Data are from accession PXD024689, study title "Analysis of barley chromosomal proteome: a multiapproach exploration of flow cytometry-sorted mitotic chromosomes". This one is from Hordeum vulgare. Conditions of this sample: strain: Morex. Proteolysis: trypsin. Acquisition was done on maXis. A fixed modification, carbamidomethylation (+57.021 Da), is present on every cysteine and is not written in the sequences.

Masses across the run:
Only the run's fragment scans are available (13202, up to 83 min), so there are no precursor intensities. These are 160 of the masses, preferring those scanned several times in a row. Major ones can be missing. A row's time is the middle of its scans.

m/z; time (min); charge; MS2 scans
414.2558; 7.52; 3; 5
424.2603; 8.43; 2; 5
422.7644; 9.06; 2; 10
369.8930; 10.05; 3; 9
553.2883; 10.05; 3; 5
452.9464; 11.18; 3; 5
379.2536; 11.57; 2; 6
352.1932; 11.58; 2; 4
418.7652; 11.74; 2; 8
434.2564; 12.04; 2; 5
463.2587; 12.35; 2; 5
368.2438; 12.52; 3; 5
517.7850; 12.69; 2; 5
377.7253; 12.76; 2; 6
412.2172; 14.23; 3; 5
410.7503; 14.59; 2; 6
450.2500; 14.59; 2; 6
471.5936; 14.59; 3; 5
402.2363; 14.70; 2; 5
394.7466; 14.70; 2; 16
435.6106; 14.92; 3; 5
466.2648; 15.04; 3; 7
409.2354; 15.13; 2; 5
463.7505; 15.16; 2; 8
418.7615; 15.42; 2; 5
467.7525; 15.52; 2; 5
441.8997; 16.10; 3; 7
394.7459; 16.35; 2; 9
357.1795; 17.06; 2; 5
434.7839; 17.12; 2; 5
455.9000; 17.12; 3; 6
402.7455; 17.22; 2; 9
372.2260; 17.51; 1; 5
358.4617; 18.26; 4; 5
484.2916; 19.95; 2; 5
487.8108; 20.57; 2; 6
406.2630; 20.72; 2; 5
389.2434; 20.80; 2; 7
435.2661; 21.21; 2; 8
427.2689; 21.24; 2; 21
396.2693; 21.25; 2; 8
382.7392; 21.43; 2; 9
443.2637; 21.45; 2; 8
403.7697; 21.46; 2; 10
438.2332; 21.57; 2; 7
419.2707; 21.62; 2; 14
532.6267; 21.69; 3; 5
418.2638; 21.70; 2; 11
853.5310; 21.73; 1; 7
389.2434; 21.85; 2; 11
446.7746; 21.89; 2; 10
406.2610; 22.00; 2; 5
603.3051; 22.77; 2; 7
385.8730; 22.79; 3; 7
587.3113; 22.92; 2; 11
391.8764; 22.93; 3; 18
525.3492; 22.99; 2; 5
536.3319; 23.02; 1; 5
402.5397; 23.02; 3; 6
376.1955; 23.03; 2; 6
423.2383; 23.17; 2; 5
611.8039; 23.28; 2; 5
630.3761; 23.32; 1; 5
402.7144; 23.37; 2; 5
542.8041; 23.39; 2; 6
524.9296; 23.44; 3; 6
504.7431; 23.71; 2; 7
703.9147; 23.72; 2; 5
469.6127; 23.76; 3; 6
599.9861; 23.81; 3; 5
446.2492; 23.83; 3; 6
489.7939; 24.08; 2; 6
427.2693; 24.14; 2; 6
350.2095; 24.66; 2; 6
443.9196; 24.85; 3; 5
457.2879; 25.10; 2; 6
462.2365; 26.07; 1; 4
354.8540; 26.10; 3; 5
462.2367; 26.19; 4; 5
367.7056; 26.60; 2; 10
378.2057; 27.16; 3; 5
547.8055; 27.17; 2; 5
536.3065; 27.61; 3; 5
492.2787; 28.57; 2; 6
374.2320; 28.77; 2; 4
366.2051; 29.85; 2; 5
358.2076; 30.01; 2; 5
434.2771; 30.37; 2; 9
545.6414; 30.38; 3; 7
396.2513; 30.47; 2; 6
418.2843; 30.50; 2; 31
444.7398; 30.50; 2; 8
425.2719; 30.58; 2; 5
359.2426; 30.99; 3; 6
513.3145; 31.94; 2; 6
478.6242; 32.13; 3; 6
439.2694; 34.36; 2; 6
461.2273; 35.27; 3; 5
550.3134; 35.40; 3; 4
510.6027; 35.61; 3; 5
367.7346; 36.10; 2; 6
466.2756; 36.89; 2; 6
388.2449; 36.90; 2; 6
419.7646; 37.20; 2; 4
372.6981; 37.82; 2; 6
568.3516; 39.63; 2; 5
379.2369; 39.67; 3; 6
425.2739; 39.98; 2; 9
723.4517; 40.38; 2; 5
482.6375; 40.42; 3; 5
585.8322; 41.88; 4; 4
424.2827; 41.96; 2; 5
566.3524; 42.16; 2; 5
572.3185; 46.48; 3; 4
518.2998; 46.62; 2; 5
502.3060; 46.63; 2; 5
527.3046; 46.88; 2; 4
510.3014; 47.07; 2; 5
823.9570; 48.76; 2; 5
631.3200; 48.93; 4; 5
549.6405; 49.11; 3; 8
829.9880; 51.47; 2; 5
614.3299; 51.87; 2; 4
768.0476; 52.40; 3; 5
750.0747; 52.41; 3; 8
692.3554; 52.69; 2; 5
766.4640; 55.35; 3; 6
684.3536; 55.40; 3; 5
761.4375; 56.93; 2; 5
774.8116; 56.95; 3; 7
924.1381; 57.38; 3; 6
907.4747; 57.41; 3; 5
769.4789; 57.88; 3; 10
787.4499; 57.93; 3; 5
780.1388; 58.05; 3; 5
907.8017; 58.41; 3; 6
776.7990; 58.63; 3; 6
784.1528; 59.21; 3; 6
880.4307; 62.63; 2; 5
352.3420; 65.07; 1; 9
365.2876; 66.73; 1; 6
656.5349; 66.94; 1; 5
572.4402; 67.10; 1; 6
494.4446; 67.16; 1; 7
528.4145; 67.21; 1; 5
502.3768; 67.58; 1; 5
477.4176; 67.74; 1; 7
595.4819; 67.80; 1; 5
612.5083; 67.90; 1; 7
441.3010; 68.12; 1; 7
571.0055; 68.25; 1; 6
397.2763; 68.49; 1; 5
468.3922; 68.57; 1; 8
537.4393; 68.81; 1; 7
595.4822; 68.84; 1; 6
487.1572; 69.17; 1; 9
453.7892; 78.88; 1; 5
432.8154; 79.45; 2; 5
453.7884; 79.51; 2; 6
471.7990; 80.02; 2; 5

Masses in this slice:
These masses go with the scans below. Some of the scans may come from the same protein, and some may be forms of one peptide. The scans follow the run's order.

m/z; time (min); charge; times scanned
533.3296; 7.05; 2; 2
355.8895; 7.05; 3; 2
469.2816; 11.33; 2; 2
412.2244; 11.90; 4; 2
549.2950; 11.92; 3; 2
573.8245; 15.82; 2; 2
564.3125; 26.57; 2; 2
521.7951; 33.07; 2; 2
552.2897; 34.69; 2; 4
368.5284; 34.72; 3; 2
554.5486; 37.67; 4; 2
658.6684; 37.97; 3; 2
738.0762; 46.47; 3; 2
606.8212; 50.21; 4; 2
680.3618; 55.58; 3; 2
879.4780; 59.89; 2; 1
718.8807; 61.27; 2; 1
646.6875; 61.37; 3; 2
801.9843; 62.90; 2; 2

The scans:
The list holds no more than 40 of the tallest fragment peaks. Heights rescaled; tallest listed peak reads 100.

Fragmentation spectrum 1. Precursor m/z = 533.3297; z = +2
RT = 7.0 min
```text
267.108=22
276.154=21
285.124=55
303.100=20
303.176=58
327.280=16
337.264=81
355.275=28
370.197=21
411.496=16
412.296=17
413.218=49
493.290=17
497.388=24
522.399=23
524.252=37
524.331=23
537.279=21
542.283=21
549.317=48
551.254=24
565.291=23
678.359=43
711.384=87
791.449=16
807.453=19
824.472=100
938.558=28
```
Assigned peaks: 276.154 = y2, 327.280 = a3, 337.264 = b3-H2O, 355.275 = b3, 412.296 = b4, 413.218 = y3, 524.252 = y4-NH3, 524.331 = parent-H2O 2+, 711.384 = y6, 807.453 = y7-NH3, 824.472 = y7
Possible sequences:
* KILGLQHEK (prob. 95%)
Protein: DNA topoisomerase 2 (LOC123401725, A0A8I6YCV4)

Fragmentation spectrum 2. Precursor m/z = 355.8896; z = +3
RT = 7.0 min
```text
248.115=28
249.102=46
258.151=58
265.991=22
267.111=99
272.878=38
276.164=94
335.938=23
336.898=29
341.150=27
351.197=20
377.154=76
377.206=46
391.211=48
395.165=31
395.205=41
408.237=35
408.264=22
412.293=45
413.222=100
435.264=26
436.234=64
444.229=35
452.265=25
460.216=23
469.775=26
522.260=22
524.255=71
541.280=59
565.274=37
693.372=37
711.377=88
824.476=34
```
The same neutral mass as scan 1, at another charge and at about the same time. Shared peaks include scan 1's b4, y3, y6 and y7.
Assigned peaks: 258.151 = y2-H2O, 276.164 = y2, 395.205 = y3-H2O, 412.293 = b4, 413.222 = y3, 436.234 = int GLQH, 524.255 = y4-NH3, 541.280 = y4, 693.372 = y6-H2O, 711.377 = y6, 824.476 = y7
Possible sequences:
* KILGLQHEK (prob. 98%)
Protein: DNA topoisomerase 2 (LOC123401725, A0A8I6YCV4)

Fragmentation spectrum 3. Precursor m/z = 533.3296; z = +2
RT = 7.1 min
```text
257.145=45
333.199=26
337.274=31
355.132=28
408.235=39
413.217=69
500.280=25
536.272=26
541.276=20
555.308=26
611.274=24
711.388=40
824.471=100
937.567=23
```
The same precursor as scan 1 and at about the same time. Recurring here: scan 1's y3, y6 and y7.
Assigned peaks: 413.217 = y3, 541.276 = y4, 711.388 = y6, 824.471 = y7
Possible sequences:
* KILGLQHEK (prob. 99%)
Protein: DNA topoisomerase 2 (LOC123401725, A0A8I6YCV4)

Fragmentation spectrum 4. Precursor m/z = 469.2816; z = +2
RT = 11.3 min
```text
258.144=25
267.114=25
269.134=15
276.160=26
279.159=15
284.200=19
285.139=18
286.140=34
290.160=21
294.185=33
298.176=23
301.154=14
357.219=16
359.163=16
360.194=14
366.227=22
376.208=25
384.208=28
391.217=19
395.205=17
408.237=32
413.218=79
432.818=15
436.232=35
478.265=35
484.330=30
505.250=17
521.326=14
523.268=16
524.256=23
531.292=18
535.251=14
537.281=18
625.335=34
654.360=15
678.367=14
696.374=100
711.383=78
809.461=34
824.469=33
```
Relative to scan 3, the neutral mass is about 128.10 Da lighter. Recurring here: scan 3's y3, y6 and y7.
Assigned peaks: 258.144 = y2-H2O, 276.160 = y2, 284.200 = b3, 395.205 = y3-H2O, 413.218 = y3, 436.232 = int GLQH, 523.268 = y4-H2O, 524.256 = y4-NH3, 654.360 = y5, 711.383 = y6, 824.469 = y7
Possible sequences:
* ILGLQHEK (prob. 85%)
* none of these (prob. 15%)
Protein: DNA topoisomerase 2 (LOC123401725, A0A8I6YCV4)

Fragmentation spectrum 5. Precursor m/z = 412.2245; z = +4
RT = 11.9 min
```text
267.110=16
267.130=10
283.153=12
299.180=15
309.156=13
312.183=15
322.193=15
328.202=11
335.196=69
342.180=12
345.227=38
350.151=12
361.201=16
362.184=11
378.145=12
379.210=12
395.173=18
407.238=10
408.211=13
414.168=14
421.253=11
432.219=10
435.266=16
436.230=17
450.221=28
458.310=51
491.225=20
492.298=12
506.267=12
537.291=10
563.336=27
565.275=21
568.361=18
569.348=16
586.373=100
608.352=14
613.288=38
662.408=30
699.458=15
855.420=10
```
Assigned peaks: 335.196 = y3, 379.210 = int LQH, 395.173 = int QHE, 432.219 = y4-H2O, 450.221 = y4, 613.288 = y5, 662.408 = b6, 855.420 = y7
Possible sequences:
* ILGLQHEKNYDSTK (prob. 90%)
Protein: DNA topoisomerase 2 (LOC123401725, A0A8I6YCV4)

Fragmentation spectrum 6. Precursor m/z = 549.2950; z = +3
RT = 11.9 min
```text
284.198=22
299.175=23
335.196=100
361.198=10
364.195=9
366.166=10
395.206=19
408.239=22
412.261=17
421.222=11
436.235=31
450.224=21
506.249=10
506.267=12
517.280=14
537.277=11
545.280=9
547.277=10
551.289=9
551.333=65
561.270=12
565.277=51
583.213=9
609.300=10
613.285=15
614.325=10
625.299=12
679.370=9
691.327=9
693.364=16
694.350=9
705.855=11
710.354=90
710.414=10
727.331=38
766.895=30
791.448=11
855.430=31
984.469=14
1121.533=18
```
The same neutral mass as scan 5, at another charge and at about the same time. The peaks in common include that scan's y3, y4, y5 and y7.
Assigned peaks: 284.198 = b3, 299.175 = int GLQ, 335.196 = y3, 395.206 = int HEK, 412.261 = int LGLQ, 436.235 = int GLQH, 450.224 = y4, 561.270 = y9 2+, 613.285 = y5, 625.299 = y10 2+, 710.354 = y12 2+, 727.331 = y6, 766.895 = y13 2+, 791.448 = b7, 855.430 = y7, 984.469 = y8, 1121.533 = y9
Possible sequences:
* ILGLQHEKNYDSTK (prob. 99%)
Protein: DNA topoisomerase 2 (LOC123401725, A0A8I6YCV4)

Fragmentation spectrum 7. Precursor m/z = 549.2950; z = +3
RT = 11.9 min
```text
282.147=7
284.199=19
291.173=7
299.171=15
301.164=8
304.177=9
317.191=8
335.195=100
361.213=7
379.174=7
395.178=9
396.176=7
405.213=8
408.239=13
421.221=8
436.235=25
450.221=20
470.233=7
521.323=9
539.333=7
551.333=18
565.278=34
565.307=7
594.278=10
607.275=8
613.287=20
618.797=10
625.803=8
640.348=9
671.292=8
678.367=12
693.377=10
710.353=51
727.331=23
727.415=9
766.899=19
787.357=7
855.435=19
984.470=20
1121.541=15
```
The same precursor as scan 6 and at about the same time. The peaks in common include that scan's y4, y5, y6, y7, y8, y9, y12 2+ and y13 2+.
Assigned peaks: 284.199 = b3, 299.171 = int GLQ, 335.195 = y3, 436.235 = int GLQH, 450.221 = y4, 613.287 = y5, 710.353 = y12 2+, 727.331 = y6, 766.899 = y13 2+, 855.435 = y7, 984.470 = y8, 1121.541 = y9
Possible sequences:
* ILGLQHEKNYDSTK (prob. 99%)
Protein: DNA topoisomerase 2 (LOC123401725, A0A8I6YCV4)

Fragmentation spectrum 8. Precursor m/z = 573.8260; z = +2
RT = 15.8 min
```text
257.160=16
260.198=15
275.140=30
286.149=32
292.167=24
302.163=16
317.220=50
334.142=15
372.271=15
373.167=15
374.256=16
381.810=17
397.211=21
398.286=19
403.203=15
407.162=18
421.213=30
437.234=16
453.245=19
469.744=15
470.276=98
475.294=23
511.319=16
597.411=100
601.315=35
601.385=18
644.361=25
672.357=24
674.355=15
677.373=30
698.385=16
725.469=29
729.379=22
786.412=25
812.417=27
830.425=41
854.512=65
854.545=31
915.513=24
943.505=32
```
Assigned peaks: 317.220 = y3, 437.234 = y9-H2O 2+, 453.245 = b4-NH3, 470.276 = b4, 475.294 = y5, 601.315 = b5, 644.361 = a6, 672.357 = b6, 677.373 = y7, 729.379 = b7, 812.417 = b8-H2O, 830.425 = b8, 915.513 = a9, 943.505 = b9
Possible sequences:
* RVVDMAGTLGK (prob. 99%)
Protein: DNA topoisomerase 2 (LOC123401725, A0A8I6YCV4)

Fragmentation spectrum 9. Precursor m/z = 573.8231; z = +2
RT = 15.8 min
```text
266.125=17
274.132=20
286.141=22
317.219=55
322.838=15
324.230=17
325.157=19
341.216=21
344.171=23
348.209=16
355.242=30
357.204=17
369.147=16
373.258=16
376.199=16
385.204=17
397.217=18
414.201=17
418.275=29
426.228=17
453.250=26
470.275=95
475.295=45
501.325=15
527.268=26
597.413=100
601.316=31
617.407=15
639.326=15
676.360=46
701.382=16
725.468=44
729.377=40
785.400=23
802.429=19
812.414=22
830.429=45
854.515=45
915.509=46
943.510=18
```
The same precursor as scan 8 and at about the same time. The peaks in common include that scan's b4, b5, b7, b8, b9, y3 and y5.
Assigned peaks: 317.219 = y3, 355.242 = b3, 418.275 = y4, 453.250 = b4-NH3, 470.275 = b4, 475.295 = y5, 601.316 = b5, 701.382 = a7, 729.377 = b7, 802.429 = a8, 812.414 = b8-H2O, 830.429 = b8, 915.509 = a9, 943.510 = b9
Possible sequences:
* RVVDMAGTLGK (prob. 99%)
Protein: DNA topoisomerase 2 (LOC123401725, A0A8I6YCV4)

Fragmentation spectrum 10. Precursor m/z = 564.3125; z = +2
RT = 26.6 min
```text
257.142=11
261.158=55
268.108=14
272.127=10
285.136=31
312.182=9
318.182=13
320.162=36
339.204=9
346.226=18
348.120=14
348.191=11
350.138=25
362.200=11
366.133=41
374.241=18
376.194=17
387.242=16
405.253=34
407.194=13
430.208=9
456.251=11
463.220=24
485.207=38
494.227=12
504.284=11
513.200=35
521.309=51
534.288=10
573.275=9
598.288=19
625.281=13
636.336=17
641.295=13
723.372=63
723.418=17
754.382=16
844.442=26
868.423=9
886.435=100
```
Assigned peaks: 261.158 = y2, 348.120 = int YSD-H2O, 350.138 = int SDF, 366.133 = int YSD, 374.241 = y3, 387.242 = b3-H2O, 405.253 = b3, 463.220 = int SDFI, 494.227 = int KYSD, 504.284 = y4-NH3, 513.200 = int YSDF, 521.309 = y4, 636.336 = y5, 723.372 = y6, 754.382 = b6, 868.423 = y7-H2O, 886.435 = y7
Possible sequences:
* IKYSDFINK (prob. 99%)
Protein: DNA topoisomerase 2 (LOC123401725, A0A8I6YCV4)

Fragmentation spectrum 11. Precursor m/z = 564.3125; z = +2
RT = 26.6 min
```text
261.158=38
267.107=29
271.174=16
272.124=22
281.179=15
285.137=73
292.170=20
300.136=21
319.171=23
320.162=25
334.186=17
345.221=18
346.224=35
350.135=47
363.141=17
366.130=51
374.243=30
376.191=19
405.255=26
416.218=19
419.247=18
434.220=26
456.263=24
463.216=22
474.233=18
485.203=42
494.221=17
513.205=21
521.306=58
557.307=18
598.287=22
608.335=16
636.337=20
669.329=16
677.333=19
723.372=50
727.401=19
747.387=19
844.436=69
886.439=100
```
Same precursor as scan 10 and at about the same time. Shared peaks include scan 10's b3, y2, y3, y4, y5, y6 and y7.
Assigned peaks: 261.158 = y2, 350.135 = int SDF, 366.130 = int YSD, 374.243 = y3, 376.191 = int DFI, 405.255 = b3, 513.205 = int YSDF, 521.306 = y4, 636.337 = y5, 723.372 = y6, 886.439 = y7
Possible sequences:
* IKYSDFINK (prob. 99%)
Protein: DNA topoisomerase 2 (LOC123401725, A0A8I6YCV4)

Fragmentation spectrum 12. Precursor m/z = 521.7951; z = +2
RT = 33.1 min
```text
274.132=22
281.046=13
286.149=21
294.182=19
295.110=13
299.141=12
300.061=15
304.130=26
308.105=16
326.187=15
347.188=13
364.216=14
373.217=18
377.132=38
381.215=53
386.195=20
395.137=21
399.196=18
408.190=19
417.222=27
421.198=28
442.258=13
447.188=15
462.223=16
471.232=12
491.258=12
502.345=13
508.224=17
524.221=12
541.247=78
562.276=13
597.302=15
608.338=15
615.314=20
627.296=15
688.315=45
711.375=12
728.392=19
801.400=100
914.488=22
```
Assigned peaks: 294.182 = y2, 381.215 = y3, 502.345 = b4, 508.224 = int LFCS, 524.221 = y4-NH3, 541.247 = y4, 688.315 = y5, 801.400 = y6, 914.488 = y7
Possible sequences:
* KILFCSFK (prob. 99%)
Protein: DNA topoisomerase 2 (LOC123401725, A0A8I6YCV4)

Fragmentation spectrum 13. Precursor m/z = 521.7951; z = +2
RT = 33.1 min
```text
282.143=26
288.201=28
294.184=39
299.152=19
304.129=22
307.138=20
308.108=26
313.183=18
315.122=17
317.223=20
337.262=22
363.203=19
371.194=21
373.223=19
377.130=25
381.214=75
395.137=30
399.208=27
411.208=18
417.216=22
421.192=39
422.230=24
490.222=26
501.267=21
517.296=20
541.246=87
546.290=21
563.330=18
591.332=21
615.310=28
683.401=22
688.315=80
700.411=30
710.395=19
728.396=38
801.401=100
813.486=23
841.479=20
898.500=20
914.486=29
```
The same precursor as scan 12 and at about the same time. Recurring here: scan 12's y2, y3, y4, y5, y6 and y7.
Assigned peaks: 294.184 = y2, 337.262 = b3-H2O, 363.203 = y3-H2O, 381.214 = y3, 421.192 = int LFC, 541.246 = y4, 688.315 = y5, 801.401 = y6, 914.486 = y7
Possible sequences:
* KILFCSFK (prob. 99%)
Protein: DNA topoisomerase 2 (LOC123401725, A0A8I6YCV4)

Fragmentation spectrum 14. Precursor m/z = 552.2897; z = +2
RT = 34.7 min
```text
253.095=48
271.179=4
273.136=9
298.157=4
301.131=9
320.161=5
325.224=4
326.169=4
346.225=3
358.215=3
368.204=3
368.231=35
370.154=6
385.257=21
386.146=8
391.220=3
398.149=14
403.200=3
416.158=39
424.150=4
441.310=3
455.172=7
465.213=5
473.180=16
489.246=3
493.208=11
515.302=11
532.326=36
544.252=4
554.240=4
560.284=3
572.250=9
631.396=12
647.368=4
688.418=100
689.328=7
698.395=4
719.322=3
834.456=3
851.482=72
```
Assigned peaks: 253.095 = b2, 271.179 = y2-NH3, 273.136 = int HY-CO, 301.131 = int HY, 320.161 = int YGV, 358.215 = int FPL, 368.231 = y3-NH3, 385.257 = y3, 398.149 = b3-H2O, 416.158 = b3, 455.172 = b4-H2O, 473.180 = b4, 515.302 = y4-NH3, 532.326 = y4, 544.252 = a5, 554.240 = b5-H2O, 572.250 = b5, 631.396 = y5, 688.418 = y6, 719.322 = b6, 834.456 = y7-NH3, 851.482 = y7
Possible sequences:
* DHYGVFPLR (prob. 99%)
Protein: DNA topoisomerase 2 (LOC123401725, A0A8I6YCV4)

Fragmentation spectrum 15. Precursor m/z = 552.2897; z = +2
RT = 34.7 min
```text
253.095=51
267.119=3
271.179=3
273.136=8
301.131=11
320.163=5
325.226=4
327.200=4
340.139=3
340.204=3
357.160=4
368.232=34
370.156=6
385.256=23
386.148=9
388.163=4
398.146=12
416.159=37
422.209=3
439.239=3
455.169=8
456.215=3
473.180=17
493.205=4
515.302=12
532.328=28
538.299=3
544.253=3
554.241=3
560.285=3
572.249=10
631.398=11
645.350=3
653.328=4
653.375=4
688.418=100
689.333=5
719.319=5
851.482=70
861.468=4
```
The same precursor as scan 14 and at about the same time. The peaks in common include that scan's b4, b5, b6, y3, y4, y5, y6 and y7.
Assigned peaks: 253.095 = b2, 271.179 = y2-NH3, 273.136 = int HY-CO, 301.131 = int HY, 320.163 = int YGV, 368.232 = y3-NH3, 385.256 = y3, 388.163 = a3, 398.146 = b3-H2O, 416.159 = b3, 455.169 = b4-H2O, 473.180 = b4, 515.302 = y4-NH3, 532.328 = y4, 544.253 = a5, 554.241 = b5-H2O, 572.249 = b5, 631.398 = y5, 688.418 = y6, 719.319 = b6, 851.482 = y7
Possible sequences:
* DHYGVFPLR (prob. 99%)
Protein: DNA topoisomerase 2 (LOC123401725, A0A8I6YCV4)

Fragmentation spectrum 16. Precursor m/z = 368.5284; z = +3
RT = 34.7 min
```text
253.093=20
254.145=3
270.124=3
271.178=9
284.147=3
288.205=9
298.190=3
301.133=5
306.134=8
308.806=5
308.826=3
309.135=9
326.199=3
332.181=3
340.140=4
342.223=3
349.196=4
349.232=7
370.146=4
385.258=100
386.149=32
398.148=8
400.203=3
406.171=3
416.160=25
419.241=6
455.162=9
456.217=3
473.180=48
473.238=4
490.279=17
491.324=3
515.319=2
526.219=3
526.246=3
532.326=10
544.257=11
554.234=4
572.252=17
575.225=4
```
The same neutral mass as scan 14, in a different charge state and at about the same time. The peaks in common include that scan's b2, b3, b4, b5, y3 and y4.
Assigned peaks: 253.093 = b2, 271.178 = y2-NH3, 288.205 = y2, 301.133 = int HY, 385.258 = y3, 398.148 = b3-H2O, 416.160 = b3, 473.180 = b4, 532.326 = y4, 544.257 = a5, 554.234 = b5-H2O, 572.252 = b5
Possible sequences:
* DHYGVFPLR (prob. 99%)
Protein: DNA topoisomerase 2 (LOC123401725, A0A8I6YCV4)

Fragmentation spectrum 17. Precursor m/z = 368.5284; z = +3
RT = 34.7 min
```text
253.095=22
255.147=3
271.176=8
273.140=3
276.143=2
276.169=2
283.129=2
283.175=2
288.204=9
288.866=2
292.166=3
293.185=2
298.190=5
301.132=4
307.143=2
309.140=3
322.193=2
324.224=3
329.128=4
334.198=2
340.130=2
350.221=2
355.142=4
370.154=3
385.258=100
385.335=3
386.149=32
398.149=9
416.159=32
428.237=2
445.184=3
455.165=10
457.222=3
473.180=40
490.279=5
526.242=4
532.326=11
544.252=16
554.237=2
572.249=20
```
Same precursor as scan 16 and at about the same time. Recurring here: that scan's b2, b3, b4, b5, y2, y3 and y4.
Assigned peaks: 253.095 = b2, 271.176 = y2-NH3, 288.204 = y2, 301.132 = int HY, 385.258 = y3, 398.149 = b3-H2O, 416.159 = b3, 445.184 = a4, 455.165 = b4-H2O, 457.222 = int HYGV, 473.180 = b4, 532.326 = y4, 544.252 = a5, 554.237 = b5-H2O, 572.249 = b5
Possible sequences:
* DHYGVFPLR (prob. 99%)
Protein: DNA topoisomerase 2 (LOC123401725, A0A8I6YCV4)

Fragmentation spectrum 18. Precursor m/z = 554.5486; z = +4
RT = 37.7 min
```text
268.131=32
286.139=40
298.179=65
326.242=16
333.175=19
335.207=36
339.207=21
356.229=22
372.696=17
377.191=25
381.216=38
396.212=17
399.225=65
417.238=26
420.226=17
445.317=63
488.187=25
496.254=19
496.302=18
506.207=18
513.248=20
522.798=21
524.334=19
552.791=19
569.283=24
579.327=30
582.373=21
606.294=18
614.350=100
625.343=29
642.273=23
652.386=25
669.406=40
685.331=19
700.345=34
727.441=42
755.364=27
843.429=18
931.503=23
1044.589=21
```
Assigned peaks: 298.179 = b3-H2O, 335.207 = y6 2+, 399.225 = b4-H2O, 417.238 = b4, 445.317 = y4, 513.248 = int HLFD, 522.798 = y9 2+, 582.373 = y5, 652.386 = y6-NH3, 669.406 = y6, 843.429 = y15 2+, 931.503 = y8, 1044.589 = y9
Possible sequences:
* LTTTIGTTNMHLFDSHGKIK (prob. 90%)
Protein: DNA topoisomerase 2 (LOC123401725, A0A8I6YCV4)

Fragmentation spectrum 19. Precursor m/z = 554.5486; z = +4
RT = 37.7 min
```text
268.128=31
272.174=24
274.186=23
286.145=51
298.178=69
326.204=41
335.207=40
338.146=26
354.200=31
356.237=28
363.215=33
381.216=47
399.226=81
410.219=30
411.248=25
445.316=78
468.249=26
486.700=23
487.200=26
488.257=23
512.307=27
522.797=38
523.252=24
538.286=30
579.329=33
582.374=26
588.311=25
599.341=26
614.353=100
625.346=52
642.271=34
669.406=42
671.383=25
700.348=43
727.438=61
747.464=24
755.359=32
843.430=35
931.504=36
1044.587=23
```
The same precursor as scan 18 and at about the same time. Recurring here: that scan's y4, y5, y6, y6 2+, y8, y9, y9 2+ and y15 2+.
Assigned peaks: 298.178 = b3-H2O, 326.204 = y6-H2O 2+, 335.207 = y6 2+, 399.226 = b4-H2O, 410.219 = int SHGK, 445.316 = y4, 512.307 = b5-H2O, 522.797 = y9 2+, 582.374 = y5, 669.406 = y6, 843.430 = y15 2+, 931.504 = y8, 1044.587 = y9
Possible sequences:
* LTTTIGTTNMHLFDSHGKIK (prob. 90%)
Protein: DNA topoisomerase 2 (LOC123401725, A0A8I6YCV4)

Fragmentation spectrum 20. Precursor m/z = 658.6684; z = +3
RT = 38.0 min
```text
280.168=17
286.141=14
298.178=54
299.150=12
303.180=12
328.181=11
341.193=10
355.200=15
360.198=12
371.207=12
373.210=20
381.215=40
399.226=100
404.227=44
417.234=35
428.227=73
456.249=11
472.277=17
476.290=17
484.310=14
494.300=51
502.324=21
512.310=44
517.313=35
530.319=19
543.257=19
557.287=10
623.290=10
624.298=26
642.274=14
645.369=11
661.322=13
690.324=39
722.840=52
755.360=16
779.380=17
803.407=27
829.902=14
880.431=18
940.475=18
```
Compared with scan 18, this peptide measures about 241.18 Da lighter. Recurring here: scan 18's b4. Moved by the same mass, divided by the ion's charge: scan 18's y5 to 341.193 (y3 here), y6 to 428.227 (y4 here), y8 to 690.324 (y6 here), y9 to 803.407 (y7 here), y15 2+ to 722.840 (y13 2+ here).
Assigned peaks: 298.178 = b3-H2O, 341.193 = y3, 373.210 = int TTIG, 399.226 = b4-H2O, 417.234 = b4, 428.227 = y4, 502.324 = a5, 512.310 = b5-H2O, 530.319 = b5, 543.257 = y5, 690.324 = y6, 722.840 = y13 2+, 779.380 = y14 2+, 803.407 = y7, 829.902 = y15 2+, 880.431 = y16 2+, 940.475 = y8
Possible sequences:
* LTTTIGTTNMHLFDSHGK (prob. 99%)
Protein: DNA topoisomerase 2 (LOC123401725, A0A8I6YCV4)

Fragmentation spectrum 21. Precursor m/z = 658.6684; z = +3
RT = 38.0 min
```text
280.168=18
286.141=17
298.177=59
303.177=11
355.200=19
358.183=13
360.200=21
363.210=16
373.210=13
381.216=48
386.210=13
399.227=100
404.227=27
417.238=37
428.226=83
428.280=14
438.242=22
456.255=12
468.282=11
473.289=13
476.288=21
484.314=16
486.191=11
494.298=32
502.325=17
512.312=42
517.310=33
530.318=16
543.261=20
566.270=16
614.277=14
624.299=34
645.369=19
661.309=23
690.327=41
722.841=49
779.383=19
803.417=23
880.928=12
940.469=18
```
The same precursor as scan 20 and at about the same time. Recurring here: that scan's b5, y4, y5, y6, y7, y8, y13 2+ and y14 2+.
Assigned peaks: 298.177 = b3-H2O, 373.210 = int TTIG, 399.227 = b4-H2O, 417.238 = b4, 428.226 = y4, 502.325 = a5, 512.312 = b5-H2O, 530.318 = b5, 543.261 = y5, 690.327 = y6, 722.841 = y13 2+, 779.383 = y14 2+, 803.417 = y7, 940.469 = y8
Possible sequences:
* LTTTIGTTNMHLFDSHGK (prob. 90%)
Protein: DNA topoisomerase 2 (LOC123401725, A0A8I6YCV4)

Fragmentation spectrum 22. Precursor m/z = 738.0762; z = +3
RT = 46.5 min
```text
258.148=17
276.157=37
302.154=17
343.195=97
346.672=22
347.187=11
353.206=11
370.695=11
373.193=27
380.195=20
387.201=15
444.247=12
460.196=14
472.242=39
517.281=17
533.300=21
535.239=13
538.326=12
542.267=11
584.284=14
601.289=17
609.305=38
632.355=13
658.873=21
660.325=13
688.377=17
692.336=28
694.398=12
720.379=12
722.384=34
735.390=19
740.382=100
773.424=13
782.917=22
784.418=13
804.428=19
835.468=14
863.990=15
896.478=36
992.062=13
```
Assigned peaks: 258.148 = y2-H2O, 276.157 = y2, 343.195 = b3, 380.195 = int LEH, 444.247 = a4, 472.242 = b4, 533.300 = y5, 609.305 = b5, 632.355 = y6, 658.873 = b11 2+, 722.384 = b6, 835.468 = b7, 896.478 = y8, 992.062 = y17 2+
Possible sequences:
* TQLEHILLRPDTYVGSIEK (prob. 99%)
Protein: DNA topoisomerase 2 (LOC123401725, A0A8I6YCV4)

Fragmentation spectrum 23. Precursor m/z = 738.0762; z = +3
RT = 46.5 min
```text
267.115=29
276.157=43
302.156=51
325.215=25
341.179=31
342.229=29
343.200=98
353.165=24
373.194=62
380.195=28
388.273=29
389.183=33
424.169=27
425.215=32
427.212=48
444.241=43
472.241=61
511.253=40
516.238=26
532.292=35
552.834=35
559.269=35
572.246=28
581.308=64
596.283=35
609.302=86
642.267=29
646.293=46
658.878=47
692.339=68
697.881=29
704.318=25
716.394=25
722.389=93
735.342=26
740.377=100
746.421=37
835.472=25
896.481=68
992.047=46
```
Same precursor as scan 22 and at about the same time. Shared peaks include scan 22's b4, b5, b6, b7, b11 2+, y2, y8 and y17 2+.
Assigned peaks: 276.157 = y2, 343.200 = b3, 380.195 = int LEH, 472.241 = b4, 552.834 = b9 2+, 581.308 = a5, 609.302 = b5, 658.878 = b11 2+, 722.389 = b6, 835.472 = b7, 896.481 = y8, 992.047 = y17 2+
Possible sequences:
* TQLEHILLRPDTYVGSIEK (prob. 99%)
Protein: DNA topoisomerase 2 (LOC123401725, A0A8I6YCV4)

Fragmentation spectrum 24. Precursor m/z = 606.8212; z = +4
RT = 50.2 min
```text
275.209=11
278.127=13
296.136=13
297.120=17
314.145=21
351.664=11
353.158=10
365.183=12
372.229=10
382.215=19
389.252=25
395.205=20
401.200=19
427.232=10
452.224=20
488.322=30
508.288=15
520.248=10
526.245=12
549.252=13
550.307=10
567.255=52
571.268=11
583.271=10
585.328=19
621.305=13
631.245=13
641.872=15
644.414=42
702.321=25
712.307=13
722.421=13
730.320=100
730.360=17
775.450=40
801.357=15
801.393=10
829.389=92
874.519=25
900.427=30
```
Assigned peaks: 275.209 = y2, 278.127 = int GTH-H2O, 296.136 = int GTH, 314.145 = int ANQ, 353.158 = b4, 372.229 = y3-NH3, 389.252 = y3, 395.205 = int GTHV, 427.232 = int ANQI, 452.224 = b5, 488.322 = y4, 567.255 = b6, 585.328 = y11 2+, 641.872 = y12 2+, 644.414 = y6, 702.321 = a7, 712.307 = b7-H2O, 730.320 = b7, 775.450 = y7, 801.393 = a8, 829.389 = b8, 874.519 = y8, 900.427 = b9
Possible sequences:
* GGTHVDYVANQIASHVMGVVNKK (prob. 99%)
Protein: DNA topoisomerase 2 (LOC123401725, A0A8I6YCV4)

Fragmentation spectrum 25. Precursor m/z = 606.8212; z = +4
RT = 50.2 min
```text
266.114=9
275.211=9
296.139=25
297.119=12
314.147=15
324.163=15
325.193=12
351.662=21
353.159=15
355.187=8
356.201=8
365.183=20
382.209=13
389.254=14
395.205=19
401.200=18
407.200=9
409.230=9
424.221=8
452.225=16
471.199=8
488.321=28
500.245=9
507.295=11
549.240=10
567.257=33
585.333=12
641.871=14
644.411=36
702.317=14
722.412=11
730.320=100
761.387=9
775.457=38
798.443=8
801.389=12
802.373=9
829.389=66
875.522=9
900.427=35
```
Same precursor as scan 24 and at about the same time. Shared peaks include that scan's b9, y2, y3, y4, y6, y7, y11 2+ and y12 2+.
Assigned peaks: 275.211 = y2, 296.139 = int GTH, 314.147 = int ANQ, 353.159 = b4, 389.254 = y3, 395.205 = int GTHV, 452.225 = b5, 488.321 = y4, 549.240 = b6-H2O, 567.257 = b6, 585.333 = y11 2+, 641.871 = y12 2+, 644.411 = y6, 730.320 = b7, 775.457 = y7, 798.443 = y15 2+, 801.389 = a8, 829.389 = b8, 900.427 = b9
Possible sequences:
* GGTHVDYVANQIASHVMGVVNKK (prob. 99%)
Protein: DNA topoisomerase 2 (LOC123401725, A0A8I6YCV4)

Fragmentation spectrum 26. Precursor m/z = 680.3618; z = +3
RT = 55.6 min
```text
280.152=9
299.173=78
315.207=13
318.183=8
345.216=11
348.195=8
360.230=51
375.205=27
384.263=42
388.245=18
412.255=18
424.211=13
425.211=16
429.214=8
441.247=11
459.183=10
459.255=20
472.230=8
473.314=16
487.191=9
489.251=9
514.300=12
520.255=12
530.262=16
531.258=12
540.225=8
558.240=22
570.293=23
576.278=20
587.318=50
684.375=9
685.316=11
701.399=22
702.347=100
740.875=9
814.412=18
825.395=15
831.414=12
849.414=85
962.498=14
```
Assigned peaks: 299.173 = b3, 384.263 = a4, 388.245 = y3, 412.255 = b4, 740.875 = y13 2+, 814.412 = y14 2+
Possible sequences:
* LANIFSTEFVIETADGRR (prob. 60%)
* none of these (prob. 40%)
Protein: DNA topoisomerase 2 (LOC123401725, A0A8I6YCV4), if the peptide is right

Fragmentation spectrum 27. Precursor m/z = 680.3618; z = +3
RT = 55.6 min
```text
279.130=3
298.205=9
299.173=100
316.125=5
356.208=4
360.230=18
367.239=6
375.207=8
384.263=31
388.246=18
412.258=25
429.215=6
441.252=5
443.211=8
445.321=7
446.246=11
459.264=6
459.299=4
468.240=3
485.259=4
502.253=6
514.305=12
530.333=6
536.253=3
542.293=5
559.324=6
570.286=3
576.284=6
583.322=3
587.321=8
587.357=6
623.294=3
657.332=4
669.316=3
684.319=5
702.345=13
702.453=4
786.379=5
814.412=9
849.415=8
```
Assigned peaks: 299.173 = b3, 360.230 = int FVI, 375.207 = int NIF, 384.263 = a4, 388.246 = y3, 412.258 = b4, 446.246 = int ANIF, 485.259 = y4-H2O, 559.324 = b5, 814.412 = y14 2+
Possible sequences:
* LANIFSTEFVIETADGRR (prob. 60%)
* none of these (prob. 40%)
Protein: DNA topoisomerase 2 (LOC123401725, A0A8I6YCV4), if the peptide is right

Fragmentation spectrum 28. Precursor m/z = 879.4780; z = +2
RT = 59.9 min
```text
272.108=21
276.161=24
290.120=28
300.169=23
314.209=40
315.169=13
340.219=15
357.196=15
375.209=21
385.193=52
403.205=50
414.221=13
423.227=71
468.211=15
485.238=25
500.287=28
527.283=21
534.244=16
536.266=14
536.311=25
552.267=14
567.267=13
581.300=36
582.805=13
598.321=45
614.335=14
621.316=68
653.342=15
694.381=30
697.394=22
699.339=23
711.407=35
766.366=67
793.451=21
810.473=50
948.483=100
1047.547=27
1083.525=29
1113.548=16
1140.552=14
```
Assigned peaks: 527.283 = b5, 581.300 = b6-NH3, 598.321 = b6, 621.316 = y4, 694.381 = b7-NH3, 711.407 = b7, 793.451 = b8-NH3, 810.473 = b8, 948.483 = y7, 1047.547 = y8
Possible sequences:
* LLNGEAIVPMVPWYR (prob. 90%)
Protein: DNA topoisomerase 2 (LOC123401725, A0A8I6YCV4)

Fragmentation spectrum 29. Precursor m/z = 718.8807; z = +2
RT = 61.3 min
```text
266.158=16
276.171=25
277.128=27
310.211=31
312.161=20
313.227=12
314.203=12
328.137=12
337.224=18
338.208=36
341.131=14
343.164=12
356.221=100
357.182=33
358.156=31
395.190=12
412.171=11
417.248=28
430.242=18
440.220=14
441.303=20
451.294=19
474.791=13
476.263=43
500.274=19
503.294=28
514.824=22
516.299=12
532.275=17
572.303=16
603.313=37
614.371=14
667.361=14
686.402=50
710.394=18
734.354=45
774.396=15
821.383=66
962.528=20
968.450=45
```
Assigned peaks: 338.208 = b3-H2O, 356.221 = b3, 417.248 = y3, 451.294 = b4-H2O, 532.275 = y4, 603.313 = y5, 734.354 = y6, 821.383 = y7, 968.450 = y8
Possible sequences:
* ELILFSMADLER (prob. 99%)
Protein: DNA topoisomerase 2 (LOC123401725, A0A8I6YCV4)

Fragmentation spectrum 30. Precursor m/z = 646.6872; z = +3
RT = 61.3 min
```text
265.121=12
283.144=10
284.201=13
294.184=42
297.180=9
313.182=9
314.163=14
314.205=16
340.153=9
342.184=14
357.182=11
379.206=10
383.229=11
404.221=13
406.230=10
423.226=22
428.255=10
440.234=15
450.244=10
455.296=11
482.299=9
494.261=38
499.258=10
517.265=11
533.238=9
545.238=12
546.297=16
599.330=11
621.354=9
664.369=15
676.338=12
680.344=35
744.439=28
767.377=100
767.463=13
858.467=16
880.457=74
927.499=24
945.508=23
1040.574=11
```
Assigned peaks: 294.184 = y2, 423.226 = y3, 428.255 = int NSLL, 494.261 = y4, 546.297 = b6, 621.354 = b13-NH3 2+, 680.344 = y5, 744.439 = b8, 767.377 = y6, 858.467 = b9, 880.457 = y7, 927.499 = b10-H2O, 945.508 = b10, 1040.574 = b11-H2O
Possible sequences:
* KVSSSGVVNSLLSWAEFK (prob. 99%)
Protein: DNA topoisomerase 2 (LOC123401725, A0A8I6YCV4)

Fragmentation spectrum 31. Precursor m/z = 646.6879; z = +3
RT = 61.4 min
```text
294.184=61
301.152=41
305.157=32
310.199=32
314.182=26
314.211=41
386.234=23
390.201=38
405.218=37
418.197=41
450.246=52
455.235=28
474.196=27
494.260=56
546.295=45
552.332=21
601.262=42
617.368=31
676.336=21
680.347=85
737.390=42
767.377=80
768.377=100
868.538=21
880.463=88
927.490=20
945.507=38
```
Same precursor as scan 30 and at about the same time. The peaks in common include that scan's b6, b10, y2, y4, y5, y6 and y7.
Assigned peaks: 294.184 = y2, 301.152 = int VNS, 314.182 = b7-H2O 2+, 314.211 = int SLL, 405.218 = y3-H2O, 494.260 = y4, 546.295 = b6, 680.347 = y5, 767.377 = y6, 880.463 = y7, 927.490 = b10-H2O, 945.507 = b10
Possible sequences:
* KVSSSGVVNSLLSWAEFK (prob. 90%)
Protein: DNA topoisomerase 2 (LOC123401725, A0A8I6YCV4)

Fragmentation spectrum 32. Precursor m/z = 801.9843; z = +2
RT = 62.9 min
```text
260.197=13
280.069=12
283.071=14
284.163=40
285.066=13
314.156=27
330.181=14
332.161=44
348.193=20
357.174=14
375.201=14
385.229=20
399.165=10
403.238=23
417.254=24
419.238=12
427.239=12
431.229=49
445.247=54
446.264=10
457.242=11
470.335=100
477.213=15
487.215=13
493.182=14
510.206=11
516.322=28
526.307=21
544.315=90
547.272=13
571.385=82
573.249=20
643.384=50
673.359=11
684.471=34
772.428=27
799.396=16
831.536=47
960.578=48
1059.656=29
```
Assigned peaks: 260.197 = y2, 284.163 = b3, 330.181 = int SFL-H2O, 332.161 = int PSF, 348.193 = int SFL, 403.238 = a4, 431.229 = b4, 445.247 = int PSFL, 470.335 = y4, 516.322 = a5, 526.307 = b5-H2O, 544.315 = b5, 571.385 = y5, 643.384 = b6, 673.359 = int PSFLVE, 684.471 = y6, 772.428 = b7, 831.536 = y7, 960.578 = y8, 1059.656 = y9
Possible sequences:
* VPSFLVEFITPIIK (prob. 99%)
Protein: DNA topoisomerase 2 (LOC123401725, A0A8I6YCV4)

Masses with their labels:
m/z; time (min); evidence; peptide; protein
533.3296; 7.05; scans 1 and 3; KILGLQHEK; DNA topoisomerase 2 (A0A8I6YCV4)
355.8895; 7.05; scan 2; KILGLQHEK; DNA topoisomerase 2 (A0A8I6YCV4)
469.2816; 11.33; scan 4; ILGLQHEK; DNA topoisomerase 2 (A0A8I6YCV4)
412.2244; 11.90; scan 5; ILGLQHEKNYDSTK; DNA topoisomerase 2 (A0A8I6YCV4)
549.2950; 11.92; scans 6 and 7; ILGLQHEKNYDSTK; DNA topoisomerase 2 (A0A8I6YCV4)
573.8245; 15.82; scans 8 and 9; RVVDMAGTLGK; DNA topoisomerase 2 (A0A8I6YCV4)
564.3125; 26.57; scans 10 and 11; IKYSDFINK; DNA topoisomerase 2 (A0A8I6YCV4)
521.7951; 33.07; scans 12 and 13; KILFCSFK; DNA topoisomerase 2 (A0A8I6YCV4)
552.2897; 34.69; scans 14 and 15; DHYGVFPLR; DNA topoisomerase 2 (A0A8I6YCV4)
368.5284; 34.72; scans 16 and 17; DHYGVFPLR; DNA topoisomerase 2 (A0A8I6YCV4)
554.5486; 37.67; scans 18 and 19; LTTTIGTTNMHLFDSHGKIK; DNA topoisomerase 2 (A0A8I6YCV4)
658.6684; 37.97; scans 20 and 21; LTTTIGTTNMHLFDSHGK; DNA topoisomerase 2 (A0A8I6YCV4)
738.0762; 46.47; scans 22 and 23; TQLEHILLRPDTYVGSIEK; DNA topoisomerase 2 (A0A8I6YCV4)
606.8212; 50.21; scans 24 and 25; GGTHVDYVANQIASHVMGVVNKK; DNA topoisomerase 2 (A0A8I6YCV4)
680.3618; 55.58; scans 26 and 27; LANIFSTEFVIETADGRR (uncertain); DNA topoisomerase 2 (A0A8I6YCV4), if the peptide is right
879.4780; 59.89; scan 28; LLNGEAIVPMVPWYR; DNA topoisomerase 2 (A0A8I6YCV4)
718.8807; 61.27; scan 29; ELILFSMADLER; DNA topoisomerase 2 (A0A8I6YCV4)
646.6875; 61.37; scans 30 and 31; KVSSSGVVNSLLSWAEFK; DNA topoisomerase 2 (A0A8I6YCV4)
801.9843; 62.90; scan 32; VPSFLVEFITPIIK; DNA topoisomerase 2 (A0A8I6YCV4)

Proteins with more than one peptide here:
- Scans 1, 2, 3, 4, 5, 6, 7, 8, 9, 10, 11, 12, 13, 14, 15, 16, 17, 18, 19, 20, 21, 22, 23, 24, 25, 28, 29, 30, 31 and 32: 15 peptides of DNA topoisomerase 2 (LOC123401725, A0A8I6YCV4). These scans cover residues 36-54, 240-250, 320-342, 398-415, 475-483, 508-522, 560-573, 677-697, 712-719, 863-877 and 1006-1025 of its 1483 residues. Scans 26 and 27 may belong here too.